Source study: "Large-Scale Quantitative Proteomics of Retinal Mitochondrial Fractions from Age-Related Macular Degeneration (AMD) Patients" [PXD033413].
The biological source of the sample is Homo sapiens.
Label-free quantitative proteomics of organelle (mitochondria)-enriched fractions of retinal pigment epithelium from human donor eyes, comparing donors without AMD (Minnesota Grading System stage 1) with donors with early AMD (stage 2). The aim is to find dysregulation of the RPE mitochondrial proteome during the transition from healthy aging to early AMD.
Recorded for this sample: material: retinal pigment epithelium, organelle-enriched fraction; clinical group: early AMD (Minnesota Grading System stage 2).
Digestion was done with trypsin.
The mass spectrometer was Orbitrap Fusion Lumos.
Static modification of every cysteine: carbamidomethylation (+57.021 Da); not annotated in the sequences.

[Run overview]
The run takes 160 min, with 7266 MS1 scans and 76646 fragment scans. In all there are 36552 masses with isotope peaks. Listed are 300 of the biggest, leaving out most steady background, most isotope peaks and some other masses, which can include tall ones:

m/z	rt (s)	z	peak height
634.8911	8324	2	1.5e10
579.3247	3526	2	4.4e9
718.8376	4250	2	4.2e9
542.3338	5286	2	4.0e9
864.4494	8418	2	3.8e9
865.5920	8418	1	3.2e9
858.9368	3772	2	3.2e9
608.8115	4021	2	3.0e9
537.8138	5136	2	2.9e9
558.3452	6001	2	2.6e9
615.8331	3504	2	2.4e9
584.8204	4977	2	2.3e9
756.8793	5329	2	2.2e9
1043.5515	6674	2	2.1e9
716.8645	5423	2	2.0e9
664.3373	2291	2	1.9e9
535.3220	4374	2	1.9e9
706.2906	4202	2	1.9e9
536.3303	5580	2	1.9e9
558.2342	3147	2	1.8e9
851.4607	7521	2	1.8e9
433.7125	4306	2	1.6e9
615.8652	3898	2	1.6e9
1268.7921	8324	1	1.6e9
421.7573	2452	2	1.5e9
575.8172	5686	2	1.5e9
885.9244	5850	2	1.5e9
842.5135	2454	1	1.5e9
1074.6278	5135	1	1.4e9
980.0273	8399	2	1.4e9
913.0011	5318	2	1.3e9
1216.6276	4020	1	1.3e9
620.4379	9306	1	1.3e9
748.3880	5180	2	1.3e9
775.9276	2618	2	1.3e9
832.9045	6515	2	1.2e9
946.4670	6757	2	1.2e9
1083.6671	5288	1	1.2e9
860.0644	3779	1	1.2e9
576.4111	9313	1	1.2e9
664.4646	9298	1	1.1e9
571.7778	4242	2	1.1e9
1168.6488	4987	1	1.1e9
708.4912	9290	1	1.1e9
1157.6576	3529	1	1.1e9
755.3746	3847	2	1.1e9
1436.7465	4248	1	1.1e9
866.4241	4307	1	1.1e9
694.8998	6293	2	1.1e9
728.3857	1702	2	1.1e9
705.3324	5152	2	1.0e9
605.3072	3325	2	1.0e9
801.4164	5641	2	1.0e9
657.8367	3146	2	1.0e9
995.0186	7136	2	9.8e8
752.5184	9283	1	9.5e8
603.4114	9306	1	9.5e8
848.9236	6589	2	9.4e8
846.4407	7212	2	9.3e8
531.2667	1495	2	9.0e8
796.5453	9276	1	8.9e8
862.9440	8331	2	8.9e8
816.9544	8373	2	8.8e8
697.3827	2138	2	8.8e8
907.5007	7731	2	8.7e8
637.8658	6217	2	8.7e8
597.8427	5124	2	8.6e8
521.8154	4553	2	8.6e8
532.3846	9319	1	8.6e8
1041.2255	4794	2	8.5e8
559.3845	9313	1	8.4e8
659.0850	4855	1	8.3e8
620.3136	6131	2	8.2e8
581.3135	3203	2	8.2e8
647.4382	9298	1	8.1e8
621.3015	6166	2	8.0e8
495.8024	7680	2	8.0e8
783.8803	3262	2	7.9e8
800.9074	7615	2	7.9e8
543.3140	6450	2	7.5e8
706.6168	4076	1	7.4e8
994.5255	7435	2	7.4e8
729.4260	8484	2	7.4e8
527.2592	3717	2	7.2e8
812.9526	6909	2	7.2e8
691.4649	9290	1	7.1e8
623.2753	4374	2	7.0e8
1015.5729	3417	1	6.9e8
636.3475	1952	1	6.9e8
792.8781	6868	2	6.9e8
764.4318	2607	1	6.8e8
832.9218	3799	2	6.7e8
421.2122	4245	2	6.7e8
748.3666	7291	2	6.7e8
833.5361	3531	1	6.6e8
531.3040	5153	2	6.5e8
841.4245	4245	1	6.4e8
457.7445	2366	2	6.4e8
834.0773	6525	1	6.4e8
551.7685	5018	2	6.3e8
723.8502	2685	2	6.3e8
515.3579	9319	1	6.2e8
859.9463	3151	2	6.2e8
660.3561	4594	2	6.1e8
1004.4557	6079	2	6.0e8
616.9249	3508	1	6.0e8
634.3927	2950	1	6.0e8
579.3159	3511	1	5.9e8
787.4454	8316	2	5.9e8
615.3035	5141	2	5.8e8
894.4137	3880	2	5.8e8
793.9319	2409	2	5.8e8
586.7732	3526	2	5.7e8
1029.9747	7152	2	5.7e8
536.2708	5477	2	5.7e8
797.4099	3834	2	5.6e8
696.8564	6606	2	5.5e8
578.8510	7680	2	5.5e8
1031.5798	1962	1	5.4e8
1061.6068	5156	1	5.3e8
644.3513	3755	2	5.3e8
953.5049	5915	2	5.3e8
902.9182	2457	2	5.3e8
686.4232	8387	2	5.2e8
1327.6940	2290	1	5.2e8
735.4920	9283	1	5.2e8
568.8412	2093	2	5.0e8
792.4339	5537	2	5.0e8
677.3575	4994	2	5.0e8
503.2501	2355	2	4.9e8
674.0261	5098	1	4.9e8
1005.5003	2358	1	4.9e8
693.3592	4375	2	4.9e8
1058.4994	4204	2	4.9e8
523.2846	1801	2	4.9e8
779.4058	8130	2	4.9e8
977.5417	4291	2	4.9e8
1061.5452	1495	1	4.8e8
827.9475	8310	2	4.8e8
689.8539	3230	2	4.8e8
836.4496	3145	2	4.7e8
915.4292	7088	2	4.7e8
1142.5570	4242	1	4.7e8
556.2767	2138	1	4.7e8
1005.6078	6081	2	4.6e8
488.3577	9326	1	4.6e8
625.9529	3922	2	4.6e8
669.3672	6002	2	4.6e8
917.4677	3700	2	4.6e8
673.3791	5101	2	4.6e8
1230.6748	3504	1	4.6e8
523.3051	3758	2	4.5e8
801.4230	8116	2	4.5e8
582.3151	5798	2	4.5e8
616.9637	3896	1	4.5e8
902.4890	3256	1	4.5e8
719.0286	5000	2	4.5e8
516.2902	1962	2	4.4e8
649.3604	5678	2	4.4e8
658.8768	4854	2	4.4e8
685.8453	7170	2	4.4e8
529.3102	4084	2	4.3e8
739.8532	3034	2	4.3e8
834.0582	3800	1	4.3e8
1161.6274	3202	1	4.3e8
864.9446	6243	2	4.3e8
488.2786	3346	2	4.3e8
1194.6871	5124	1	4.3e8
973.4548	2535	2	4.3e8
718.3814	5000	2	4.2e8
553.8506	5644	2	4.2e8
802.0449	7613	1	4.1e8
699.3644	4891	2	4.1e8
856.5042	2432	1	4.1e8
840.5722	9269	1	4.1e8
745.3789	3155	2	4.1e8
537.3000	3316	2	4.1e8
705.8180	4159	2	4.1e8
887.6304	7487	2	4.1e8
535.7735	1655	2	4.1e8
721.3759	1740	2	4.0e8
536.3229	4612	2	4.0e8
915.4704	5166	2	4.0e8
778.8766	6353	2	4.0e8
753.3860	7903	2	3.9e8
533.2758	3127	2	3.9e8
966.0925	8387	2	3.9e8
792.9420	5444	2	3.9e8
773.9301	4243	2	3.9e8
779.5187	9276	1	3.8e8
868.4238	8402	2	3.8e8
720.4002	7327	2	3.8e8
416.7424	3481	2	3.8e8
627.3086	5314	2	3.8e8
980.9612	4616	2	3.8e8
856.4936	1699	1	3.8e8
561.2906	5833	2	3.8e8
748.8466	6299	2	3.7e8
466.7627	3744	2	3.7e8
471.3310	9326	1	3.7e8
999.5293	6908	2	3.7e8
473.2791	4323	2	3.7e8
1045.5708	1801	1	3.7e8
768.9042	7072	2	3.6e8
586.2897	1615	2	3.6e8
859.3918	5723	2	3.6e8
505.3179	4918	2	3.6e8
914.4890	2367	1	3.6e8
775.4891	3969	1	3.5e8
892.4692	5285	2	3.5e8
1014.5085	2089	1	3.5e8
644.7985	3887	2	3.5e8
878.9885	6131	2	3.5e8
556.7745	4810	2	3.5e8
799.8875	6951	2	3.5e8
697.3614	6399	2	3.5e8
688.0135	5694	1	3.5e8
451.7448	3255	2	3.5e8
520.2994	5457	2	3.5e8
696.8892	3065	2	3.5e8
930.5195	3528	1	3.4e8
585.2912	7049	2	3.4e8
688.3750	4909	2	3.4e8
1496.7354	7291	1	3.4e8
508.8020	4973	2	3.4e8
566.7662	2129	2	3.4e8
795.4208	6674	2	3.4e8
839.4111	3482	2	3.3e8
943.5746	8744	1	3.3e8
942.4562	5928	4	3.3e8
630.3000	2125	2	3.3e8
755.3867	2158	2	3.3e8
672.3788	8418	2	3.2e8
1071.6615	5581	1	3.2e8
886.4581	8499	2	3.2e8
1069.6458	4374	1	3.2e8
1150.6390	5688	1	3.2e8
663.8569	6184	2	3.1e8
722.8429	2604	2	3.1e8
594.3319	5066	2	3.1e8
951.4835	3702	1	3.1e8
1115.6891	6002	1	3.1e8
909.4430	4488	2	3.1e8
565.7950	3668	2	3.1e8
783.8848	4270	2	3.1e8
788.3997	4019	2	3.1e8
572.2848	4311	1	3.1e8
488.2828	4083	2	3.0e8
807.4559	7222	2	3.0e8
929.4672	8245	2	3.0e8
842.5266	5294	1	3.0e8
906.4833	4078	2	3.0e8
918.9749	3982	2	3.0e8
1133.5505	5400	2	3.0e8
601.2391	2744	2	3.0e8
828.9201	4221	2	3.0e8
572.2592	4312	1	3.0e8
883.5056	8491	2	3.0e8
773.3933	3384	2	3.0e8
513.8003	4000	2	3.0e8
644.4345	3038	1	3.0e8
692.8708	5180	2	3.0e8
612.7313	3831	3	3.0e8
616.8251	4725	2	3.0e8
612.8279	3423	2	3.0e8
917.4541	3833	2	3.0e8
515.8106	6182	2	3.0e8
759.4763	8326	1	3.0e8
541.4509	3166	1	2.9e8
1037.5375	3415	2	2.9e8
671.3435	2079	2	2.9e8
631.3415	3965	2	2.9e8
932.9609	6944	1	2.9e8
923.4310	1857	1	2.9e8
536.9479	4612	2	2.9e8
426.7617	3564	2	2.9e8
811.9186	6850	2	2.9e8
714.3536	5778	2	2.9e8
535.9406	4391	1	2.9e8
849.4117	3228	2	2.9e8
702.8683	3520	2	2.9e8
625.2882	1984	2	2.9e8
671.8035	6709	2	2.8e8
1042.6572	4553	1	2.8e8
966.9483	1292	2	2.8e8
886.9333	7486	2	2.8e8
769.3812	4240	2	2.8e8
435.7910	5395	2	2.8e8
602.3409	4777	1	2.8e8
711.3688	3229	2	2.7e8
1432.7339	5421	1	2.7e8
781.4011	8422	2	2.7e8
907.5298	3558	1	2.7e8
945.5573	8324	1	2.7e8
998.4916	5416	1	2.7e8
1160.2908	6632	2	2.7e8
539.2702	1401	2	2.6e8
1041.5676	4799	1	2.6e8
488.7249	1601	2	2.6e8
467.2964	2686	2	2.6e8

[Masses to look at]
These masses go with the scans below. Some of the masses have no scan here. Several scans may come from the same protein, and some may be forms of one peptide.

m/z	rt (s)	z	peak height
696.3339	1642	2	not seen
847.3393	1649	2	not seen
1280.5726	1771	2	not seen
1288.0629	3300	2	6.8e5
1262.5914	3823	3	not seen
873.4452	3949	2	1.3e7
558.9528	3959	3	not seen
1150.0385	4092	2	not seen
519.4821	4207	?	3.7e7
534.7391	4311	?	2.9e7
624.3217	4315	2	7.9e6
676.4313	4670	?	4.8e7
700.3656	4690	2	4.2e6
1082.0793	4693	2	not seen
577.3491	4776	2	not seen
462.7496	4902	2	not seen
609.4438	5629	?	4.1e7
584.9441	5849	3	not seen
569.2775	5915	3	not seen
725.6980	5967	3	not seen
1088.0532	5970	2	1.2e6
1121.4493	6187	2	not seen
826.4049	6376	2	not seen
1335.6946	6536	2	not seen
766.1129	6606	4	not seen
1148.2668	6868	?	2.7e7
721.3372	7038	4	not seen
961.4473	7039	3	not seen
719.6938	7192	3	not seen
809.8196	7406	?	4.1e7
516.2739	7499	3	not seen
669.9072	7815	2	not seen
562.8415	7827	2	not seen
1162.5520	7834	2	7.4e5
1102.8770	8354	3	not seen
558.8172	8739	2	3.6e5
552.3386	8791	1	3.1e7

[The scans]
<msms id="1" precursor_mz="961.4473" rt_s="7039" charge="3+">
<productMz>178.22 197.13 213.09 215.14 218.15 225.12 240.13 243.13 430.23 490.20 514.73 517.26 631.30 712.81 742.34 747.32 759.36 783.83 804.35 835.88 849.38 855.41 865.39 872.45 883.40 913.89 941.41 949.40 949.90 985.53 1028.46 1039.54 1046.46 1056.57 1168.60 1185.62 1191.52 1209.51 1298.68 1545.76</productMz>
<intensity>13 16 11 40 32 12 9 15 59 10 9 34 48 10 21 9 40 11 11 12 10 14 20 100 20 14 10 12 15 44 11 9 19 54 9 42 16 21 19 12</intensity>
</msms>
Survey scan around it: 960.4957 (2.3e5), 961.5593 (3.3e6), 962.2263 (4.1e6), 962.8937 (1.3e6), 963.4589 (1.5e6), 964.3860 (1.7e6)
Peaks accounted for: 213.09: internal-PD, 215.14: a2, 218.15: y2, 225.12: b2-H2O, 243.13: b2, 430.23: y4, 490.20: internal-SCLE, 514.73: b8-H2O++, 517.26: y5, 631.30: y6, 712.81: b11++, 742.34: y7-NH3, 759.36: y7, 783.83: b12-H2O++, 849.38: b13++, 855.41: y8-NH3, 865.39: b7-H2O, 872.45: y8, 883.40: b7, 913.89: b14++, 949.40: b15++, 949.90: b15++ iso1, 985.53: y9, 1028.46: b8-H2O, 1039.54: y10-NH3, 1046.46: b8, 1056.57: y10, 1185.62: y11, 1191.52: b9-H2O, 1209.51: b9, 1298.68: y12, 1545.76: y14
Candidate: ELEKDMHYYQSCLEAILQNSPDAK - confident
Source protein: Ras-related GTP-binding protein A (RRAGA, Q7L523) (or a close relative)

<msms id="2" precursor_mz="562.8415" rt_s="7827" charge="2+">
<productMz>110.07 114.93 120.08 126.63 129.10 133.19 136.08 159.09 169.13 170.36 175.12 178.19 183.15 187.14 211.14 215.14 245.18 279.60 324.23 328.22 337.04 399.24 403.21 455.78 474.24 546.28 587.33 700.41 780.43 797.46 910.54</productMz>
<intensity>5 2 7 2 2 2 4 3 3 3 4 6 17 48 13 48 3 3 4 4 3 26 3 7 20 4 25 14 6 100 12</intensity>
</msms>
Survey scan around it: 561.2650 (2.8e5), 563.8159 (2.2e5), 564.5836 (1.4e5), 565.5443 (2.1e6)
Peaks accounted for: 175.12: y1, 183.15: internal-LP-CO, 187.14: a2, 211.14: internal-LP, 215.14: b2, 324.23: internal-LLP, 328.22: b3, 399.24: y7++, 455.78: y8++, 474.24: y4, 587.33: y5, 700.41: y6, 780.43: y7-NH3, 797.46: y7, 910.54: y8
Candidate: TLLPLLANNR - confident
Source protein: S-arrestin (SAG, P10523)

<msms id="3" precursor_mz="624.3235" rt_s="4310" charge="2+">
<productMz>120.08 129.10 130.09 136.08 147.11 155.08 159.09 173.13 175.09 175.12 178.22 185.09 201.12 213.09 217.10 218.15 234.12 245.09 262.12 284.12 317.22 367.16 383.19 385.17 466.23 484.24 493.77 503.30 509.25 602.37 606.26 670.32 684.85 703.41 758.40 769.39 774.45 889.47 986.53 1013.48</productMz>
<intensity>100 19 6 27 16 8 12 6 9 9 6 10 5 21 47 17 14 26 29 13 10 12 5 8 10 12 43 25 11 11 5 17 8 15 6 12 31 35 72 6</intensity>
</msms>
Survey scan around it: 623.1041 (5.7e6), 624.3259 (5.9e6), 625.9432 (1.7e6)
Peaks accounted for: 120.08: imm(F), 129.10: y1-H2O, 130.09: y1-NH3, 147.11: y1, 159.09: imm(W), 185.09: internal-PD-CO, 201.12: y2-NH3, 213.09: internal-PD, 218.15: y2, 234.12: a2, 245.09: b2-NH3, 262.12: b2, 284.12: internal-PDA, 317.22: y3, 385.17: internal-PDAT, 484.24: internal-PDATV, 493.77: y9++, 503.30: y4, 602.37: y5, 670.32: internal-PDATVW, 703.41: y6, 774.45: y7, 889.47: y8, 986.53: y9, 1013.48: b9-NH3
Candidate: FNPDATVWVAK - confident
Source protein: SH3 and multiple ankyrin repeat domains protein 2 (SHANK2, Q9UPX8)

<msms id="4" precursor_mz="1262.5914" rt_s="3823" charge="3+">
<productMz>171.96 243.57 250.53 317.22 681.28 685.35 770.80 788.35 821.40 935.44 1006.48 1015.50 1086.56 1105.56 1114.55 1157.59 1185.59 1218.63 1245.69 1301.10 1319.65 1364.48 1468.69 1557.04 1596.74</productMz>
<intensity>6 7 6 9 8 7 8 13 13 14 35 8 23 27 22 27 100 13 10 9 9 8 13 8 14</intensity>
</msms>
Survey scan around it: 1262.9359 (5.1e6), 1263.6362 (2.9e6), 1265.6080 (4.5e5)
Peaks accounted for: 317.22: y3, 788.35: b8, 821.40: y8, 935.44: y9, 1006.48: y10, 1105.56: y11, 1114.55: b11, 1157.59: a12, 1185.59: b12, 1218.63: y12, 1301.10: y25++, 1468.69: b15, 1596.74: b16
Candidate: STRPGSSDINVAPGEQGPDQEETNTLVANTSNSN[Deamidated]GLK - leaning; else STRPGSSDINVAPGEQGPDQEETNTLVANTSN[Deamidated]SNGLK - doubtful
The doubt is over which residue is modified.
Source protein: Proton-coupled zinc antiporter SLC30A1 (SLC30A1, Q9Y6M5)

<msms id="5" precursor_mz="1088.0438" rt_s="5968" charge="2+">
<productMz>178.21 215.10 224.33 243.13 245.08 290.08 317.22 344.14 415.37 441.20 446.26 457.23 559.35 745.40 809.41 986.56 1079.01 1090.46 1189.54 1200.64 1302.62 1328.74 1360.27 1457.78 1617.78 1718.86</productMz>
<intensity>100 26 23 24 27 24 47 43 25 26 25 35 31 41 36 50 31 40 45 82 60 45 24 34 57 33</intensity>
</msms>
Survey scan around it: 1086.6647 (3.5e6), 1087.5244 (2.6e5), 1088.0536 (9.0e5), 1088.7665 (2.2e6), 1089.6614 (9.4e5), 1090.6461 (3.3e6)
Peaks accounted for: 215.10: b2, 243.13: internal-EL, 245.08: internal-DE, 290.08: internal-CE, 317.22: y3, 344.14: b3, 446.26: y4, 457.23: b4, 559.35: y5, 745.40: y7, 809.41: y14++, 986.56: y9, 1090.46: b9, 1189.54: b10, 1200.64: y11, 1302.62: b11, 1328.74: y12, 1457.78: y13, 1718.86: y15
Candidate: VDELTCEKDVLQGELEAVK - confident
Source protein: C-Jun-amino-terminal kinase-interacting protein 4 (SPAG9, O60271)

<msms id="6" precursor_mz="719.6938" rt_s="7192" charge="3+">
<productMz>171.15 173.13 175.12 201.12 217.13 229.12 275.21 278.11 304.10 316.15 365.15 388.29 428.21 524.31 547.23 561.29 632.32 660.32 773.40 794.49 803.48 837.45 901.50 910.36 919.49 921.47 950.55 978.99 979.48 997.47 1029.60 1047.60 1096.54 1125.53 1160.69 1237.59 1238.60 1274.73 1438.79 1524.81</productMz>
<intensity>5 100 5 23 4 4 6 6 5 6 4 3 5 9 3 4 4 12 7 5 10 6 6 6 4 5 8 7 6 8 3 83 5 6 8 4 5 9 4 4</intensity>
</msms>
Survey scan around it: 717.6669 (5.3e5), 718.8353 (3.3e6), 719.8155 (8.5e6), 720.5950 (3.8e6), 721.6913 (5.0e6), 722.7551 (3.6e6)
Peaks accounted for: 173.13: a2, 201.12: b2, 229.12: internal-LD, 275.21: y2, 278.11: internal-YN, 304.10: internal-DGM, 316.15: b3, 365.15: internal-SYN, 388.29: y3, 524.31: y9++, 547.23: internal-PFGMN, 660.32: internal-PFGMNI, 803.48: y7, 921.47: y16++, 950.55: y8, 978.99: y17++, 997.47: b18-NH3++, 1047.60: y9, 1160.69: y10, 1274.73: y11, 1524.81: y13
Candidate: SLDGMESYNLPFGMNIIKK - confident
Source protein: Solute carrier family 23 member 2 (SLC23A2, Q9UGH3)

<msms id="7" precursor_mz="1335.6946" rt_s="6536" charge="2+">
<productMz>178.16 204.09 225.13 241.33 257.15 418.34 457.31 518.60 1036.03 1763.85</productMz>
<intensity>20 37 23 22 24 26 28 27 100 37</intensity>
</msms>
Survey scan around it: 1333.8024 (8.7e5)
Peaks accounted for: 1036.03: y19++, 1763.85: y16
Candidate: ISQSALPPLPGSPAIQINGEWETHK - tentative
Source protein: Rho GTPase-activating protein 12 (ARHGAP12, Q8IWW6), if the peptide is right

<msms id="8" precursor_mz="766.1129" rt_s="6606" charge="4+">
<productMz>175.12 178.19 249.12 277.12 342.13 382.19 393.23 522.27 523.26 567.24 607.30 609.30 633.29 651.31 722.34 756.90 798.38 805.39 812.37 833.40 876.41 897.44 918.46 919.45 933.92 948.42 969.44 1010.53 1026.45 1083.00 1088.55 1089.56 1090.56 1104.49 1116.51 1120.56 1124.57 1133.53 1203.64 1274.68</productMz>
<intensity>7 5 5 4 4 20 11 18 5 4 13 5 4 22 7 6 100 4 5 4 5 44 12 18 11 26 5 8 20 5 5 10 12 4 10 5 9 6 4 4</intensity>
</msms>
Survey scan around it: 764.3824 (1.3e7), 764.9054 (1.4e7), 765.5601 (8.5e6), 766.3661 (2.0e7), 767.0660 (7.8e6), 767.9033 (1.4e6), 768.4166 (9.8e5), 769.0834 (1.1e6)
Peaks accounted for: 175.12: y1, 249.12: internal-FE-CO, 277.12: internal-FE, 342.13: internal-PED, 382.19: b3, 393.23: y3, 522.27: y4, 567.24: internal-PQPED, 607.30: b5, 633.29: y5-H2O, 651.31: y5, 722.34: b19+++, 798.38: y6, 812.37: b14++, 833.40: b7, 876.41: b15++, 897.44: y7, 933.92: b16++, 948.42: b8, 969.44: b17++, 1010.53: y8, 1026.45: b18++, 1083.00: b19++, 1116.51: b10, 1124.57: y9
Candidate: LMHPQPEDPAKESYQDANLVFEEFAR - confident
Source protein: S-arrestin (SAG, P10523)

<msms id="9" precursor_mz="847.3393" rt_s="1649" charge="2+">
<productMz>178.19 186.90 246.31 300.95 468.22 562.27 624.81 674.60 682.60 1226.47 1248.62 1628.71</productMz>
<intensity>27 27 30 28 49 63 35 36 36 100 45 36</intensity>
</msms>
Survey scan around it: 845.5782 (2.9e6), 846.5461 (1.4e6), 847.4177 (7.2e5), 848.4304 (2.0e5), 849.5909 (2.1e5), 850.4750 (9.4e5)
Peaks accounted for: 468.22: y4, 1226.47: b10
Candidate: RMDSEDVYDDPSQH - tentative
Source protein: a variant or close relative of Prominin-1 (PROM1, O43490), if the peptide is right

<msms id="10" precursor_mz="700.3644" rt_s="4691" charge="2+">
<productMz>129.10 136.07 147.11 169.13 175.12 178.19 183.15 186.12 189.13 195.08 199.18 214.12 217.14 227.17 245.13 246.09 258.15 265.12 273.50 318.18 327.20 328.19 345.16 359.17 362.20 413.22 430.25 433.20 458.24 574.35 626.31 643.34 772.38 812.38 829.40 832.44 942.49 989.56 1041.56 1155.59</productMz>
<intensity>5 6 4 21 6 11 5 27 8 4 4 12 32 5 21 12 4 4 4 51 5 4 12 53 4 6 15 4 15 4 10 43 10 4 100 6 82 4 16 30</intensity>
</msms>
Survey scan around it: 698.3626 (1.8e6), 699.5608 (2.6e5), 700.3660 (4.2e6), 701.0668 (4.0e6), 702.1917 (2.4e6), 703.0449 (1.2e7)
Peaks accounted for: 175.12: y1, 186.12: internal-NV-CO, 214.12: internal-NV, 217.14: a2, 245.13: b2, 246.09: internal-MN, 318.18: y2, 327.20: internal-NVI, 345.16: internal-MNV, 359.17: b3, 430.25: a4, 433.20: y3, 458.24: b4, 626.31: y5-NH3, 643.34: y5, 772.38: y6, 829.40: y7, 942.49: y8, 1041.56: y9, 1155.59: y10
Candidate: IMNVIGEPIDE[Methyl]R - leaning; else IMNVIGEPIDER[Methyl] - doubtful
The doubt is over which residue is modified.
Source protein: ATP synthase F(1) complex subunit beta, mitochondrial (ATP5F1B, P06576)

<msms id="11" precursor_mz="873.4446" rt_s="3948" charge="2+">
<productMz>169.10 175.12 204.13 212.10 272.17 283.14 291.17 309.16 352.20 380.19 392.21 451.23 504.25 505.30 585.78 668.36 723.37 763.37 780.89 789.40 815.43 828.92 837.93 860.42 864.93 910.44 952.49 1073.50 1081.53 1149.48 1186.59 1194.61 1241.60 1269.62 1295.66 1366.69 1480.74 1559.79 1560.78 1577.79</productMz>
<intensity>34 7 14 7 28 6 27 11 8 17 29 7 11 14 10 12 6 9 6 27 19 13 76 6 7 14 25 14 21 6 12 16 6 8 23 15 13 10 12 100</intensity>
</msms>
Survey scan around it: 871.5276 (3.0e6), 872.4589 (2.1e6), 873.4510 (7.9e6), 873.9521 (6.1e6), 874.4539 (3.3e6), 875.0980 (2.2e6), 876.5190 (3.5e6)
Peaks accounted for: 169.10: b2, 204.13: y2, 212.10: internal-PN, 283.14: internal-PNA, 291.17: y3, 309.16: internal-PPN, 352.20: a4, 380.19: b4, 392.21: y4, 451.23: b5, 505.30: y5, 668.36: y6, 763.37: b14-NH3++, 780.89: y14-NH3++, 789.40: y14++, 815.43: y7, 828.92: y15-H2O++, 837.93: y15++, 864.93: precursor-NH3++, 952.49: y8, 1081.53: y9, 1194.61: y10, 1241.60: b11, 1295.66: y11, 1366.69: y12, 1480.74: y13, 1559.79: y14-H2O, 1560.78: y14-NH3, 1577.79: y14
Candidate: APPNATLEHFYLTSGK - confident
Source protein: Ceramide synthase 2 (CERS2, Q96G23)

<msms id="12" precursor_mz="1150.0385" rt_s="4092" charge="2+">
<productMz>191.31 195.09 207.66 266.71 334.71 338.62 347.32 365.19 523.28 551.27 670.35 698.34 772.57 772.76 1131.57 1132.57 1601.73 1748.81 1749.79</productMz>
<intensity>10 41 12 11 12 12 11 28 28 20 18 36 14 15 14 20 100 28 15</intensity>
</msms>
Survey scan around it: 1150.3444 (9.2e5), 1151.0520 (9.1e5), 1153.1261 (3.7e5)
Peaks accounted for: 195.09: b2, 365.19: b4, 523.28: a5, 551.27: b5, 670.35: a6, 698.34: b6, 1601.73: y13, 1748.81: y14
Candidate: GHIGWFPAECVEEVQCKPR - tentative
Source protein: SH3 and multiple ankyrin repeat domains protein 2 (SHANK2, Q9UPX8), if the peptide is right

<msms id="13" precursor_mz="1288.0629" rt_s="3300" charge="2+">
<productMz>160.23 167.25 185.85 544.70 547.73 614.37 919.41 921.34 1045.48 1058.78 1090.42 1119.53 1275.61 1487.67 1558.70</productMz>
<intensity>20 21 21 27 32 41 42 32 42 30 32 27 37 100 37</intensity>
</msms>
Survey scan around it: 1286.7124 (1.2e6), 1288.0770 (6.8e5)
Peaks accounted for: 919.41: y8, 1275.61: y11, 1487.67: y13, 1558.70: y14
Candidate: SNSDNNLNASAPDWAVCSTATSHR - tentative
Source protein: SH3 and multiple ankyrin repeat domains protein 2 (SHANK2, Q9UPX8), if the peptide is right

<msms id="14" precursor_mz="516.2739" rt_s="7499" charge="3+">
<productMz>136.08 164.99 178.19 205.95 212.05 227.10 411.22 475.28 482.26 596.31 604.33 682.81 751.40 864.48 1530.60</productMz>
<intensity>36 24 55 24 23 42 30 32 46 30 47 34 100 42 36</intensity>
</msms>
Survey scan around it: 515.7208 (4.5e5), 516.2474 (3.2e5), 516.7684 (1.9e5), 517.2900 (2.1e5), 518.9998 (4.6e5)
Peaks accounted for: 475.28: y4, 482.26: internal-PELAA, 604.33: y5, 751.40: y6, 864.48: y7
Candidate: SNPELAALFESIQK - tentative; else SNPELAAIFESIQK - tentative
Mass alone cannot separate the I and L versions.
Source protein: Cullin-associated NEDD8-dissociated protein 1 (CAND1, Q86VP6) (or a close relative)

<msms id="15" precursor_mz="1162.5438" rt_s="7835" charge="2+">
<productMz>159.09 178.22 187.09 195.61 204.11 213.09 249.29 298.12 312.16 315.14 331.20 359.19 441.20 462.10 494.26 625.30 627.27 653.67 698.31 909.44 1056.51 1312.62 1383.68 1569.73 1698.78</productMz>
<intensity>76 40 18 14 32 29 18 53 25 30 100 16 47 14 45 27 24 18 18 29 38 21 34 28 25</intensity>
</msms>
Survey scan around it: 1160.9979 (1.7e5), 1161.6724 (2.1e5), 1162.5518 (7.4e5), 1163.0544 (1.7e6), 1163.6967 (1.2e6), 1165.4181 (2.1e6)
Peaks accounted for: 159.09: imm(W), 213.09: internal-PD, 298.12: b2-NH3, 315.14: b2, 331.20: y3, 441.20: internal-PDVE, 494.26: y4, 625.30: y5, 627.27: internal-PDVEW, 698.31: internal-PDVEWA, 909.44: y9, 1056.51: y10, 1312.62: y12, 1383.68: y13, 1569.73: y14, 1698.78: y15
Candidate: WQPDVEWAQQFGGAVMYPSK - confident
Source protein: NADH dehydrogenase [ubiquinone] iron-sulfur protein 2, mitochondrial (NDUFS2, O75306)

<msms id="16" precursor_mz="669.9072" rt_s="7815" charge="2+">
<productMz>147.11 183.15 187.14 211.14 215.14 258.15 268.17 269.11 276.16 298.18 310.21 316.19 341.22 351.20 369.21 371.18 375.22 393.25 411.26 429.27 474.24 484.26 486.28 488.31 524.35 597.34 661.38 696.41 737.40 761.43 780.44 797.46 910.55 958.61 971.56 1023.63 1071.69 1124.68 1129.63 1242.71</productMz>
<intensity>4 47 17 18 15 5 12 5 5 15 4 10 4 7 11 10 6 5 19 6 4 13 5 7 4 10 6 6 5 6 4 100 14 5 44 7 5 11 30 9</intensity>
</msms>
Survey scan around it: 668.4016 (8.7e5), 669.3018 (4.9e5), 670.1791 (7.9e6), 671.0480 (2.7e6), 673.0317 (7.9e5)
Compared with scan 2, the neutral mass is about 214.13 Da heavier. Recurring here: that scan's b2, y4, y7 and y8.
Peaks accounted for: 183.15: internal-LP-CO, 187.14: a2, 211.14: internal-LP, 215.14: b2, 298.18: b3-H2O, 316.19: b3, 411.26: b4-H2O, 429.27: b4, 474.24: y4, 524.35: b5-H2O, 780.44: y7-NH3, 797.46: y7, 910.55: y8, 1023.63: y9, 1124.68: y10
Candidate: TLTLLPLLANNR - fairly confident
Source protein: S-arrestin (SAG, P10523)

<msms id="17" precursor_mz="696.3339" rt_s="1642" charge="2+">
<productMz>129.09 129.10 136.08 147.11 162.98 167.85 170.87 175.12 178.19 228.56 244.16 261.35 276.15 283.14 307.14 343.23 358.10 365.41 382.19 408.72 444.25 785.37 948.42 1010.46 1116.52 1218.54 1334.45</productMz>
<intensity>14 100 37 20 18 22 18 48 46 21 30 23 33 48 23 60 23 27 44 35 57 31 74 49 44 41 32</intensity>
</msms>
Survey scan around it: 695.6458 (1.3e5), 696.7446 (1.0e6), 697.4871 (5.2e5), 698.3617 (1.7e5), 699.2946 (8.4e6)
Relative to scan 8, the neutral mass is about 1669.77 Da lighter. The peaks in common include that scan's b3, b8 and b10.
Peaks accounted for: 276.15: y2, 382.19: b3, 444.25: y4, 785.37: y7, 948.42: b8, 1010.46: y9, 1116.52: b10
Candidate: LMHPQPEDPAKE - leaning
Source protein: S-arrestin (SAG, P10523), if the peptide is right

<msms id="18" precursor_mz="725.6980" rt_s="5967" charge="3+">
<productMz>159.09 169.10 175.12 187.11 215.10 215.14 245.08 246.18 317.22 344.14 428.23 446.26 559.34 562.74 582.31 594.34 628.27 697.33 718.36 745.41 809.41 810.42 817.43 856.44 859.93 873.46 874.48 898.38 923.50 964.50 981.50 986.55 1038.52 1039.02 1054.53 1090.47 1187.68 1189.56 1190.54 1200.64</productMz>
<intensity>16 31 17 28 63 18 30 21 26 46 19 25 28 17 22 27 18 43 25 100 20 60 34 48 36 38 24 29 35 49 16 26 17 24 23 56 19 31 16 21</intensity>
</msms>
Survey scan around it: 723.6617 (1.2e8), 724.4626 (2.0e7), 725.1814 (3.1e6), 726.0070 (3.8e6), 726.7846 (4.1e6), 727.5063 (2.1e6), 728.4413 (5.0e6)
Same neutral mass as scan 5, in a different charge state and at about the same time. The peaks in common include that scan's b10, y3, y4, y5, y7, y9, y11 and y14++.
Peaks accounted for: 187.11: a2, 215.10: b2, 215.14: internal-LT, 245.08: internal-DE, 246.18: y2, 317.22: y3, 344.14: b3, 428.23: y8-H2O++, 446.26: y4, 559.34: y5, 745.41: y7, 809.41: y14++, 856.44: y8-NH3, 859.93: y15++, 873.46: y8, 986.55: y9, 1038.52: y18++, 1039.02: y18++ iso1, 1090.47: b9, 1189.56: b10, 1200.64: y11
Candidate: VDELTCEKDVLQGELEAVK - confident
Source protein: C-Jun-amino-terminal kinase-interacting protein 4 (SPAG9, O60271)

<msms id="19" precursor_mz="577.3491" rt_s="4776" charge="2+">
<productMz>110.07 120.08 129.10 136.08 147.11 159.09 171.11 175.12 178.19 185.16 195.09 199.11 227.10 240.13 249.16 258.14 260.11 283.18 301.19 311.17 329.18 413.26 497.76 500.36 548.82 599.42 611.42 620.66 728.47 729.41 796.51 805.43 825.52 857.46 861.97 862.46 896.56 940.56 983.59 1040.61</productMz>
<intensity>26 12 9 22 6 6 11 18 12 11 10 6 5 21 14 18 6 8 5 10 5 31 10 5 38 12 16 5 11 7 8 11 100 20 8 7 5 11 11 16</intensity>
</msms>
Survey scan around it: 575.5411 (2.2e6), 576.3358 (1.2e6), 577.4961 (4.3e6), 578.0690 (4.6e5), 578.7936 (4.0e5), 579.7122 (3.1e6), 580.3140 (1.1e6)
Peaks accounted for: 171.11: b2, 175.12: y1, 199.11: internal-PE-CO, 227.10: internal-PE, 240.13: b3-H2O, 258.14: b3, 301.19: a4, 311.17: b4-H2O, 329.18: b4, 413.26: y7++, 500.36: y4, 599.42: y5, 728.47: y6, 825.52: y7, 896.56: y8, 983.59: y9, 1040.61: y10
Candidate: LGSAPEVLLVR - confident
Source protein: Tripartite motif-containing protein 3 (TRIM3, O75382)

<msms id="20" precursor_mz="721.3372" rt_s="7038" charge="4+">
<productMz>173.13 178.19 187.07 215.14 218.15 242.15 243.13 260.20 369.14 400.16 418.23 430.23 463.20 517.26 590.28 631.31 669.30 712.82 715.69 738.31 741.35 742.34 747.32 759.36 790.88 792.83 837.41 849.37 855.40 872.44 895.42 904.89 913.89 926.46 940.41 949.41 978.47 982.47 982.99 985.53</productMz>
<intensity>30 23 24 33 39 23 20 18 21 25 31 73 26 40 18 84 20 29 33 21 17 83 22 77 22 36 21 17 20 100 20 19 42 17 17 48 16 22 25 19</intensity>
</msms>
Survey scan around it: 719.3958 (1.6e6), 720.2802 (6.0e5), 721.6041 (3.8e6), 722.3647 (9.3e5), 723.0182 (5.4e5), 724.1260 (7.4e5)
The same neutral mass as scan 1, in a different charge state and at about the same time. Shared peaks include that scan's b15++, y2, y4, y5, y6, y7, y8 and y9.
Peaks accounted for: 187.07: internal-DA, 215.14: a2, 218.15: y2, 242.15: internal-LQ, 243.13: b2, 430.23: y4, 517.26: y5, 631.31: y6, 669.30: b10++, 712.82: b11++, 741.35: y7-H2O, 742.34: y7-NH3, 759.36: y7, 792.83: b12++, 837.41: y15++, 849.37: b13++, 872.44: y8, 904.89: b14-H2O++, 913.89: b14++, 940.41: b15-H2O++, 949.41: b15++, 985.53: y9
Candidate: ELEKDMHYYQSCLEAILQNSPDAK - confident
Source protein: Ras-related GTP-binding protein A (RRAGA, Q7L523) (or a close relative)

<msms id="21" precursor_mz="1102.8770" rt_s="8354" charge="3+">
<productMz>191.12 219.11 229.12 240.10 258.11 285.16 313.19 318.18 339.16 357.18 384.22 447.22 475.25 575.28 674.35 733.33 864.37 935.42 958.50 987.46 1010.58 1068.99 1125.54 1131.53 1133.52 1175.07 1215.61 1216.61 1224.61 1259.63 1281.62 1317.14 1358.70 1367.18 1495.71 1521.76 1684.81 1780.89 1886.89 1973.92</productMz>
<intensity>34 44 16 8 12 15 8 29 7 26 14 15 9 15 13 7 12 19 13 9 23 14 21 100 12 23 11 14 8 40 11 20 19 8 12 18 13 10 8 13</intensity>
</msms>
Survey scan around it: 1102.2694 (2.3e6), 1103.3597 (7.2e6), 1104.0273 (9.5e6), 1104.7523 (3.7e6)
Peaks accounted for: 191.12: a2, 219.11: b2, 229.12: internal-VE, 240.10: internal-EQ-H2O, 258.11: internal-EQ, 285.16: internal-VAN, 313.19: internal-NVV, 318.18: b3, 339.16: internal-VEQ-H2O, 357.18: internal-VEQ, 384.22: internal-VANV, 447.22: b4, 475.25: y4, 575.28: b5, 674.35: b6, 733.33: y6, 864.37: y7, 935.42: y8, 958.50: b9, 987.46: y17++, 1068.99: y18++, 1125.54: y19++, 1131.53: y10, 1175.07: y20++, 1224.61: y21++, 1259.63: y11, 1281.62: y22++, 1317.14: y23++, 1358.70: y12, 1521.76: y13, 1684.81: y14, 1886.89: y16, 1973.92: y17
Candidate: AFVEQVANVVLYSSDYYVKPVAMEEAQEK - confident
Source protein: S-arrestin (SAG, P10523)

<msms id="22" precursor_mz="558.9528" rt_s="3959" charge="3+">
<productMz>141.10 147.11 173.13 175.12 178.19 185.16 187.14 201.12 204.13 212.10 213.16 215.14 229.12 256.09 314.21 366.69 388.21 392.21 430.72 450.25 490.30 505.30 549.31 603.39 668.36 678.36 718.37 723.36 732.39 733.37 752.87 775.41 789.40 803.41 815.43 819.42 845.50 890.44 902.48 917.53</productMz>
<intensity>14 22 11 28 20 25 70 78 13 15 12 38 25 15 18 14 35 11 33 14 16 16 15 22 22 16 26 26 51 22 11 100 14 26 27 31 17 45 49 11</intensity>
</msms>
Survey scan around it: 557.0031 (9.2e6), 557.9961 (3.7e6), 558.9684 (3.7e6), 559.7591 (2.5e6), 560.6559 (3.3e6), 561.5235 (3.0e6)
Against scan 11, this peptide measures about 71.04 Da lighter. The peaks in common include scan 11's y2, y4, y5, y6, y7 and y14++.
Peaks accounted for: 147.11: y1, 204.13: y2, 392.21: y4, 430.72: b8++, 505.30: y5, 668.36: y6, 723.36: b7, 789.40: y14++, 815.43: y7
Candidate: PPNATLEHFYLTSGK - confident
Source protein: Ceramide synthase 2 (CERS2, Q96G23)

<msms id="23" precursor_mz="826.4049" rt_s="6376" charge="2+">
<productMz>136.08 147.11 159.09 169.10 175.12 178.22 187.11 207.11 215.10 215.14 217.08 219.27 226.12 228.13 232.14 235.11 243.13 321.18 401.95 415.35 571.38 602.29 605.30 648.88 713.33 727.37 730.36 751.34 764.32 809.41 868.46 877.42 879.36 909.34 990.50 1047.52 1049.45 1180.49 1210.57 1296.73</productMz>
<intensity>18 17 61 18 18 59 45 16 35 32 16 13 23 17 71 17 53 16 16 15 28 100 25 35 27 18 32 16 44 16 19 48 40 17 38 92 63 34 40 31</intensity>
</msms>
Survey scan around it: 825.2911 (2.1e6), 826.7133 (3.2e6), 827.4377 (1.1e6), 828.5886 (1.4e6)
Peaks accounted for: 136.08: imm(Y), 169.10: internal-PA, 175.12: y1, 187.11: a2, 215.10: b2, 226.12: internal-QP, 228.13: internal-LN, 232.14: y2, 602.29: y6, 605.30: b5, 713.33: y7-NH3, 730.36: y7, 877.42: y8, 990.50: y9, 1047.52: y10, 1210.57: y11
Candidate: DVLNYGLFQPASN[Deamidated]GR - confident
Source protein: SH3 and multiple ankyrin repeat domains protein 2 (SHANK2, Q9UPX8)

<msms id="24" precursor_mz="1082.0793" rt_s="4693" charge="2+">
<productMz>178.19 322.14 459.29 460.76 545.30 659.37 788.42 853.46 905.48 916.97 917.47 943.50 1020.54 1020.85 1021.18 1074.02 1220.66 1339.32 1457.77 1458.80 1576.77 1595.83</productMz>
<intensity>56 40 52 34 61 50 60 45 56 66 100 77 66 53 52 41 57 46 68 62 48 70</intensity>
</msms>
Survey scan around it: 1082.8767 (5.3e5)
Peaks accounted for: 459.29: y4, 659.37: y6, 788.42: b15++, 916.97: b17++, 917.47: b9-H2O, 943.50: y8, 1220.66: b12, 1457.77: y13
Candidate: TGPVTLHTQTAIHFAEQIAK - fairly confident
Source protein: RNA 3'-terminal phosphate cyclase (RTCA, O00442)

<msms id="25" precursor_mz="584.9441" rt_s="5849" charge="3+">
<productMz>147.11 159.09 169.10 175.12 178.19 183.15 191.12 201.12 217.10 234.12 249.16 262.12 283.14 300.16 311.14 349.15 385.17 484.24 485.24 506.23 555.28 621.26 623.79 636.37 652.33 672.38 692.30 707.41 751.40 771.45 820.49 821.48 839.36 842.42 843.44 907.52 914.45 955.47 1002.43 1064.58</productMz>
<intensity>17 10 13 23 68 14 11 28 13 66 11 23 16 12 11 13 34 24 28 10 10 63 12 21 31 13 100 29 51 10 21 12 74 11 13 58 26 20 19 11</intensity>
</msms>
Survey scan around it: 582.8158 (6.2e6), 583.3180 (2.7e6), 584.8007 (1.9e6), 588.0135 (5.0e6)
Peaks accounted for: 169.10: b2, 175.12: y1, 311.14: y5++, 385.17: internal-PTGE, 484.24: internal-PTGEV, 506.23: y4, 621.26: y5, 652.33: b7, 692.30: y6, 751.40: b8, 839.36: y7, 914.45: b9, 1002.43: y8
Candidate: APVPTGEVYFADSFD[Dehydrated]R - tentative; else APVPTGEVYFADS[Dehydrated]FDR - doubtful; else APVPTGEVYFAD[Dehydrated]SFDR - doubtful
The doubt is over which residue is modified.
Source protein: Calnexin (CANX, P27824)

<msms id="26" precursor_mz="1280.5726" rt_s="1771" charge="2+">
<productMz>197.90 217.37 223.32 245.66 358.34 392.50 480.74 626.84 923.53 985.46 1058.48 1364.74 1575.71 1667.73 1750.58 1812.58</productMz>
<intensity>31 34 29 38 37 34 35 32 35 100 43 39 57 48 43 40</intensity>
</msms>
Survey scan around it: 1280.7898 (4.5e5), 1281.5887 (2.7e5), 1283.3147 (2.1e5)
Peaks accounted for: 985.46: y10, 1058.48: y20++, 1575.71: b14, 1667.73: y16
Candidate: ISEDPDVHPEAEQQPGPESGEGQK - tentative
Source protein: Rho guanine nucleotide exchange factor TIAM2 (TIAM2, Q8IVF5), if the peptide is right

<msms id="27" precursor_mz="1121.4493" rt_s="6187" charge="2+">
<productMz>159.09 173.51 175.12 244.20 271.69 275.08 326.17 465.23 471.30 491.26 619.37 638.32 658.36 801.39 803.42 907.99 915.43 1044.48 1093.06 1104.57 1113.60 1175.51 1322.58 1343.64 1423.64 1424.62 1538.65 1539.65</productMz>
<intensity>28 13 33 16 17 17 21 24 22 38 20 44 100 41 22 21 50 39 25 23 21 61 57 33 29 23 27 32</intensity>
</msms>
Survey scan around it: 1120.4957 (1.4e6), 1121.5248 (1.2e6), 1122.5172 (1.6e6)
Peaks accounted for: 159.09: imm(W), 175.12: y1, 275.08: internal-CGG, 491.26: y4, 638.32: y5, 801.39: y6, 915.43: y7, 1044.48: y8, 1175.51: y9, 1322.58: y10, 1423.64: y11, 1538.65: y12, 1539.65: y12 iso1
Candidate: WDCGGQDTFMENYFTSQR - confident
Source protein: Ras-related GTP-binding protein A (RRAGA, Q7L523) (or a close relative)

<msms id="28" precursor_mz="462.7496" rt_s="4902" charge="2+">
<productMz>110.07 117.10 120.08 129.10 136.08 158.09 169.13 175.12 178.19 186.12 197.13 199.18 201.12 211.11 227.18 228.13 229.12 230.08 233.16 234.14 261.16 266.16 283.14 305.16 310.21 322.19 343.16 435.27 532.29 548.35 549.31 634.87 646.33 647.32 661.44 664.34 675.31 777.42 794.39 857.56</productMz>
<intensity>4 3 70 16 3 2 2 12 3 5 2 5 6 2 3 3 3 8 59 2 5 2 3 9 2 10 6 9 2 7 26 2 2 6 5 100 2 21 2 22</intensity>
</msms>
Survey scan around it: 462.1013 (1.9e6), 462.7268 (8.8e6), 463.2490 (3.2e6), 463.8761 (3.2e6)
Peaks accounted for: 120.08: imm(F), 158.09: y1-NH3, 175.12: y1, 201.12: internal-ID-CO, 228.13: internal-NI, 229.12: internal-ID, 230.08: internal-DN, 233.16: a2, 261.16: b2, 305.16: y2-NH3, 322.19: y2, 343.16: internal-IDN, 435.27: y3, 532.29: y4-NH3, 549.31: y4, 646.33: y5-H2O, 647.32: y5-NH3, 664.34: y5, 777.42: y6
Candidate: FIDNIFR - confident
Source protein: ATP synthase F(1) complex subunit beta, mitochondrial (ATP5F1B, P06576)

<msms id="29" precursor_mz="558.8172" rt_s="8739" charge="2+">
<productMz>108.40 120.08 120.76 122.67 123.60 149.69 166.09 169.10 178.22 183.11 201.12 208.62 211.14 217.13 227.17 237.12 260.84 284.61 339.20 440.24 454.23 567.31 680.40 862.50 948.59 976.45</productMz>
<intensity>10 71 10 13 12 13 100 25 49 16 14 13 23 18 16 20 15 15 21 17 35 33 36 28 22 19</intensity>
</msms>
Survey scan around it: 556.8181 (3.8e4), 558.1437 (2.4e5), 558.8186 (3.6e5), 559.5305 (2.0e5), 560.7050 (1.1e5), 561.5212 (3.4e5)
Peaks accounted for: 120.08: imm(F), 166.09: y1, 183.11: internal-LS-H2O, 201.12: internal-LS, 211.14: b2, 227.17: internal-IL, 237.12: y2, 339.20: internal-PIQ, 567.31: b5, 680.40: b6, 862.50: b8-H2O
Candidate: LPIQDILSAF - confident
Source protein: Prominin-1 (PROM1, O43490)

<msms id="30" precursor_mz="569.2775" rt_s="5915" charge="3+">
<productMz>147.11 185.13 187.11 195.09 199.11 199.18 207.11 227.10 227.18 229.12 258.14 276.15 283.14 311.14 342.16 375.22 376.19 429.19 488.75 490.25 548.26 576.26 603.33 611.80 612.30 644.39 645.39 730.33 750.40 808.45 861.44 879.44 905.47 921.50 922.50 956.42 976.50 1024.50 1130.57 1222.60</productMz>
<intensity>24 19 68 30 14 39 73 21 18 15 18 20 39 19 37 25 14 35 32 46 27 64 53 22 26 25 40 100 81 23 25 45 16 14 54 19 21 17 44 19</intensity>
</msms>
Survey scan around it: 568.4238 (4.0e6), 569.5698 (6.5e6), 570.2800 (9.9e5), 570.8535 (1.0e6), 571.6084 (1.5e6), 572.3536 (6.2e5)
Peaks accounted for: 147.11: y1, 195.09: internal-GH, 199.11: internal-PE-CO, 207.11: a2, 227.10: internal-PE, 229.12: internal-LD, 258.14: y2-H2O, 276.15: y2, 342.16: internal-FGH, 375.22: y3, 376.19: internal-FLD, 429.19: b4, 488.75: y8++, 490.25: y4, 548.26: a5, 576.26: b5, 603.33: y5, 730.33: b7, 750.40: y6, 861.44: y7-H2O, 879.44: y7, 956.42: b9, 976.50: y8, 1130.57: y10
Candidate: SFGHFPGPEFLDVEK - confident
Source protein: Rho GTPase-activating protein 12 (ARHGAP12, Q8IWW6)

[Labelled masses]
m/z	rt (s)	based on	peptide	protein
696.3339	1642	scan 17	LMHPQPEDPAKE (uncertain)	SAG, if the peptide is right
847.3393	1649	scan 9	RMDSEDVYDDPSQH (uncertain)	a variant or close relative of PROM1, if the peptide is right
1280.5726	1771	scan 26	ISEDPDVHPEAEQQPGPESGEGQK (uncertain)	TIAM2, if the peptide is right
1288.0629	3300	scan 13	SNSDNNLNASAPDWAVCSTATSHR (uncertain)	SHANK2, if the peptide is right
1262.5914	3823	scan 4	STRPGSSDINVAPGEQGPDQEETNTLVANTSNSN[Deamidated]GLK (site uncertain)	SLC30A1
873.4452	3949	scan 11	APPNATLEHFYLTSGK	CERS2
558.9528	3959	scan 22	PPNATLEHFYLTSGK	CERS2
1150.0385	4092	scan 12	GHIGWFPAECVEEVQCKPR (uncertain)	SHANK2, if the peptide is right
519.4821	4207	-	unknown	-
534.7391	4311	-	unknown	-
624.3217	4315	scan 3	FNPDATVWVAK	SHANK2
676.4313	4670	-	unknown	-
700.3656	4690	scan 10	IMNVIGEPIDE[Methyl]R (site uncertain)	ATP5F1B
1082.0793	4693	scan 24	TGPVTLHTQTAIHFAEQIAK	RTCA
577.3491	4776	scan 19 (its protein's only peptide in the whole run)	LGSAPEVLLVR	TRIM3 (rests on one peptide)
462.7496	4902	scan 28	FIDNIFR	ATP5F1B
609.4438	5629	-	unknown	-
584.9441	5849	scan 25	APVPTGEVYFADSFD[Dehydrated]R (site uncertain)	CANX
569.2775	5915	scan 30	SFGHFPGPEFLDVEK	ARHGAP12
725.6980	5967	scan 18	VDELTCEKDVLQGELEAVK	SPAG9
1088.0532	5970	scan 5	VDELTCEKDVLQGELEAVK	SPAG9
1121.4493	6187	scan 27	WDCGGQDTFMENYFTSQR	RRAGA (or a close relative)
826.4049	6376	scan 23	DVLNYGLFQPASN[Deamidated]GR	SHANK2
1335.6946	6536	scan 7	ISQSALPPLPGSPAIQINGEWETHK (uncertain)	ARHGAP12, if the peptide is right
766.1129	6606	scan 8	LMHPQPEDPAKESYQDANLVFEEFAR	SAG
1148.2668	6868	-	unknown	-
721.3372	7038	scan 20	ELEKDMHYYQSCLEAILQNSPDAK	RRAGA (or a close relative)
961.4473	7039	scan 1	ELEKDMHYYQSCLEAILQNSPDAK	RRAGA (or a close relative)
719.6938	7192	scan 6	SLDGMESYNLPFGMNIIKK	SLC23A2
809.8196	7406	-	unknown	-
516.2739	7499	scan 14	SNPELAALFESIQK (I or L uncertain)	CAND1 (or a close relative)
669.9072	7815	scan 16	TLTLLPLLANNR	SAG
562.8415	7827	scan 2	TLLPLLANNR	SAG
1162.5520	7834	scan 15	WQPDVEWAQQFGGAVMYPSK	NDUFS2
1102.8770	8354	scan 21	AFVEQVANVVLYSSDYYVKPVAMEEAQEK	SAG
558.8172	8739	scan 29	LPIQDILSAF	PROM1
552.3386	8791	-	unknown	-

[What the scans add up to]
- Scans 1, 20 and 27: 2 peptides of Ras-related GTP-binding protein A (RRAGA, Q7L523). These scans cover residues 61-78 and 98-121 of its 313 residues. Each could also come from a close relative.
- Scans 2, 8, 16 and 21: 4 peptides of S-arrestin (SAG, P10523). These scans cover residues 243-271, 281-292 and 359-384 of its 405 residues. Scan 17 may belong here too.
- Scans 3 and 23: 2 peptides of SH3 and multiple ankyrin repeat domains protein 2 (SHANK2, Q9UPX8). These scans cover residues 74-84 and 97-111 of its 1849 residues. Scans 12 and 13 may belong here too.
- Scans 10 and 28: 2 peptides of ATP synthase F(1) complex subunit beta, mitochondrial (ATP5F1B, P06576). These scans cover residues 144-155 and 304-310 of its 529 residues.
- Scans 11 and 22: 2 peptides of Ceramide synthase 2 (CERS2, Q96G23). These scans cover residues 78-93 of its 380 residues.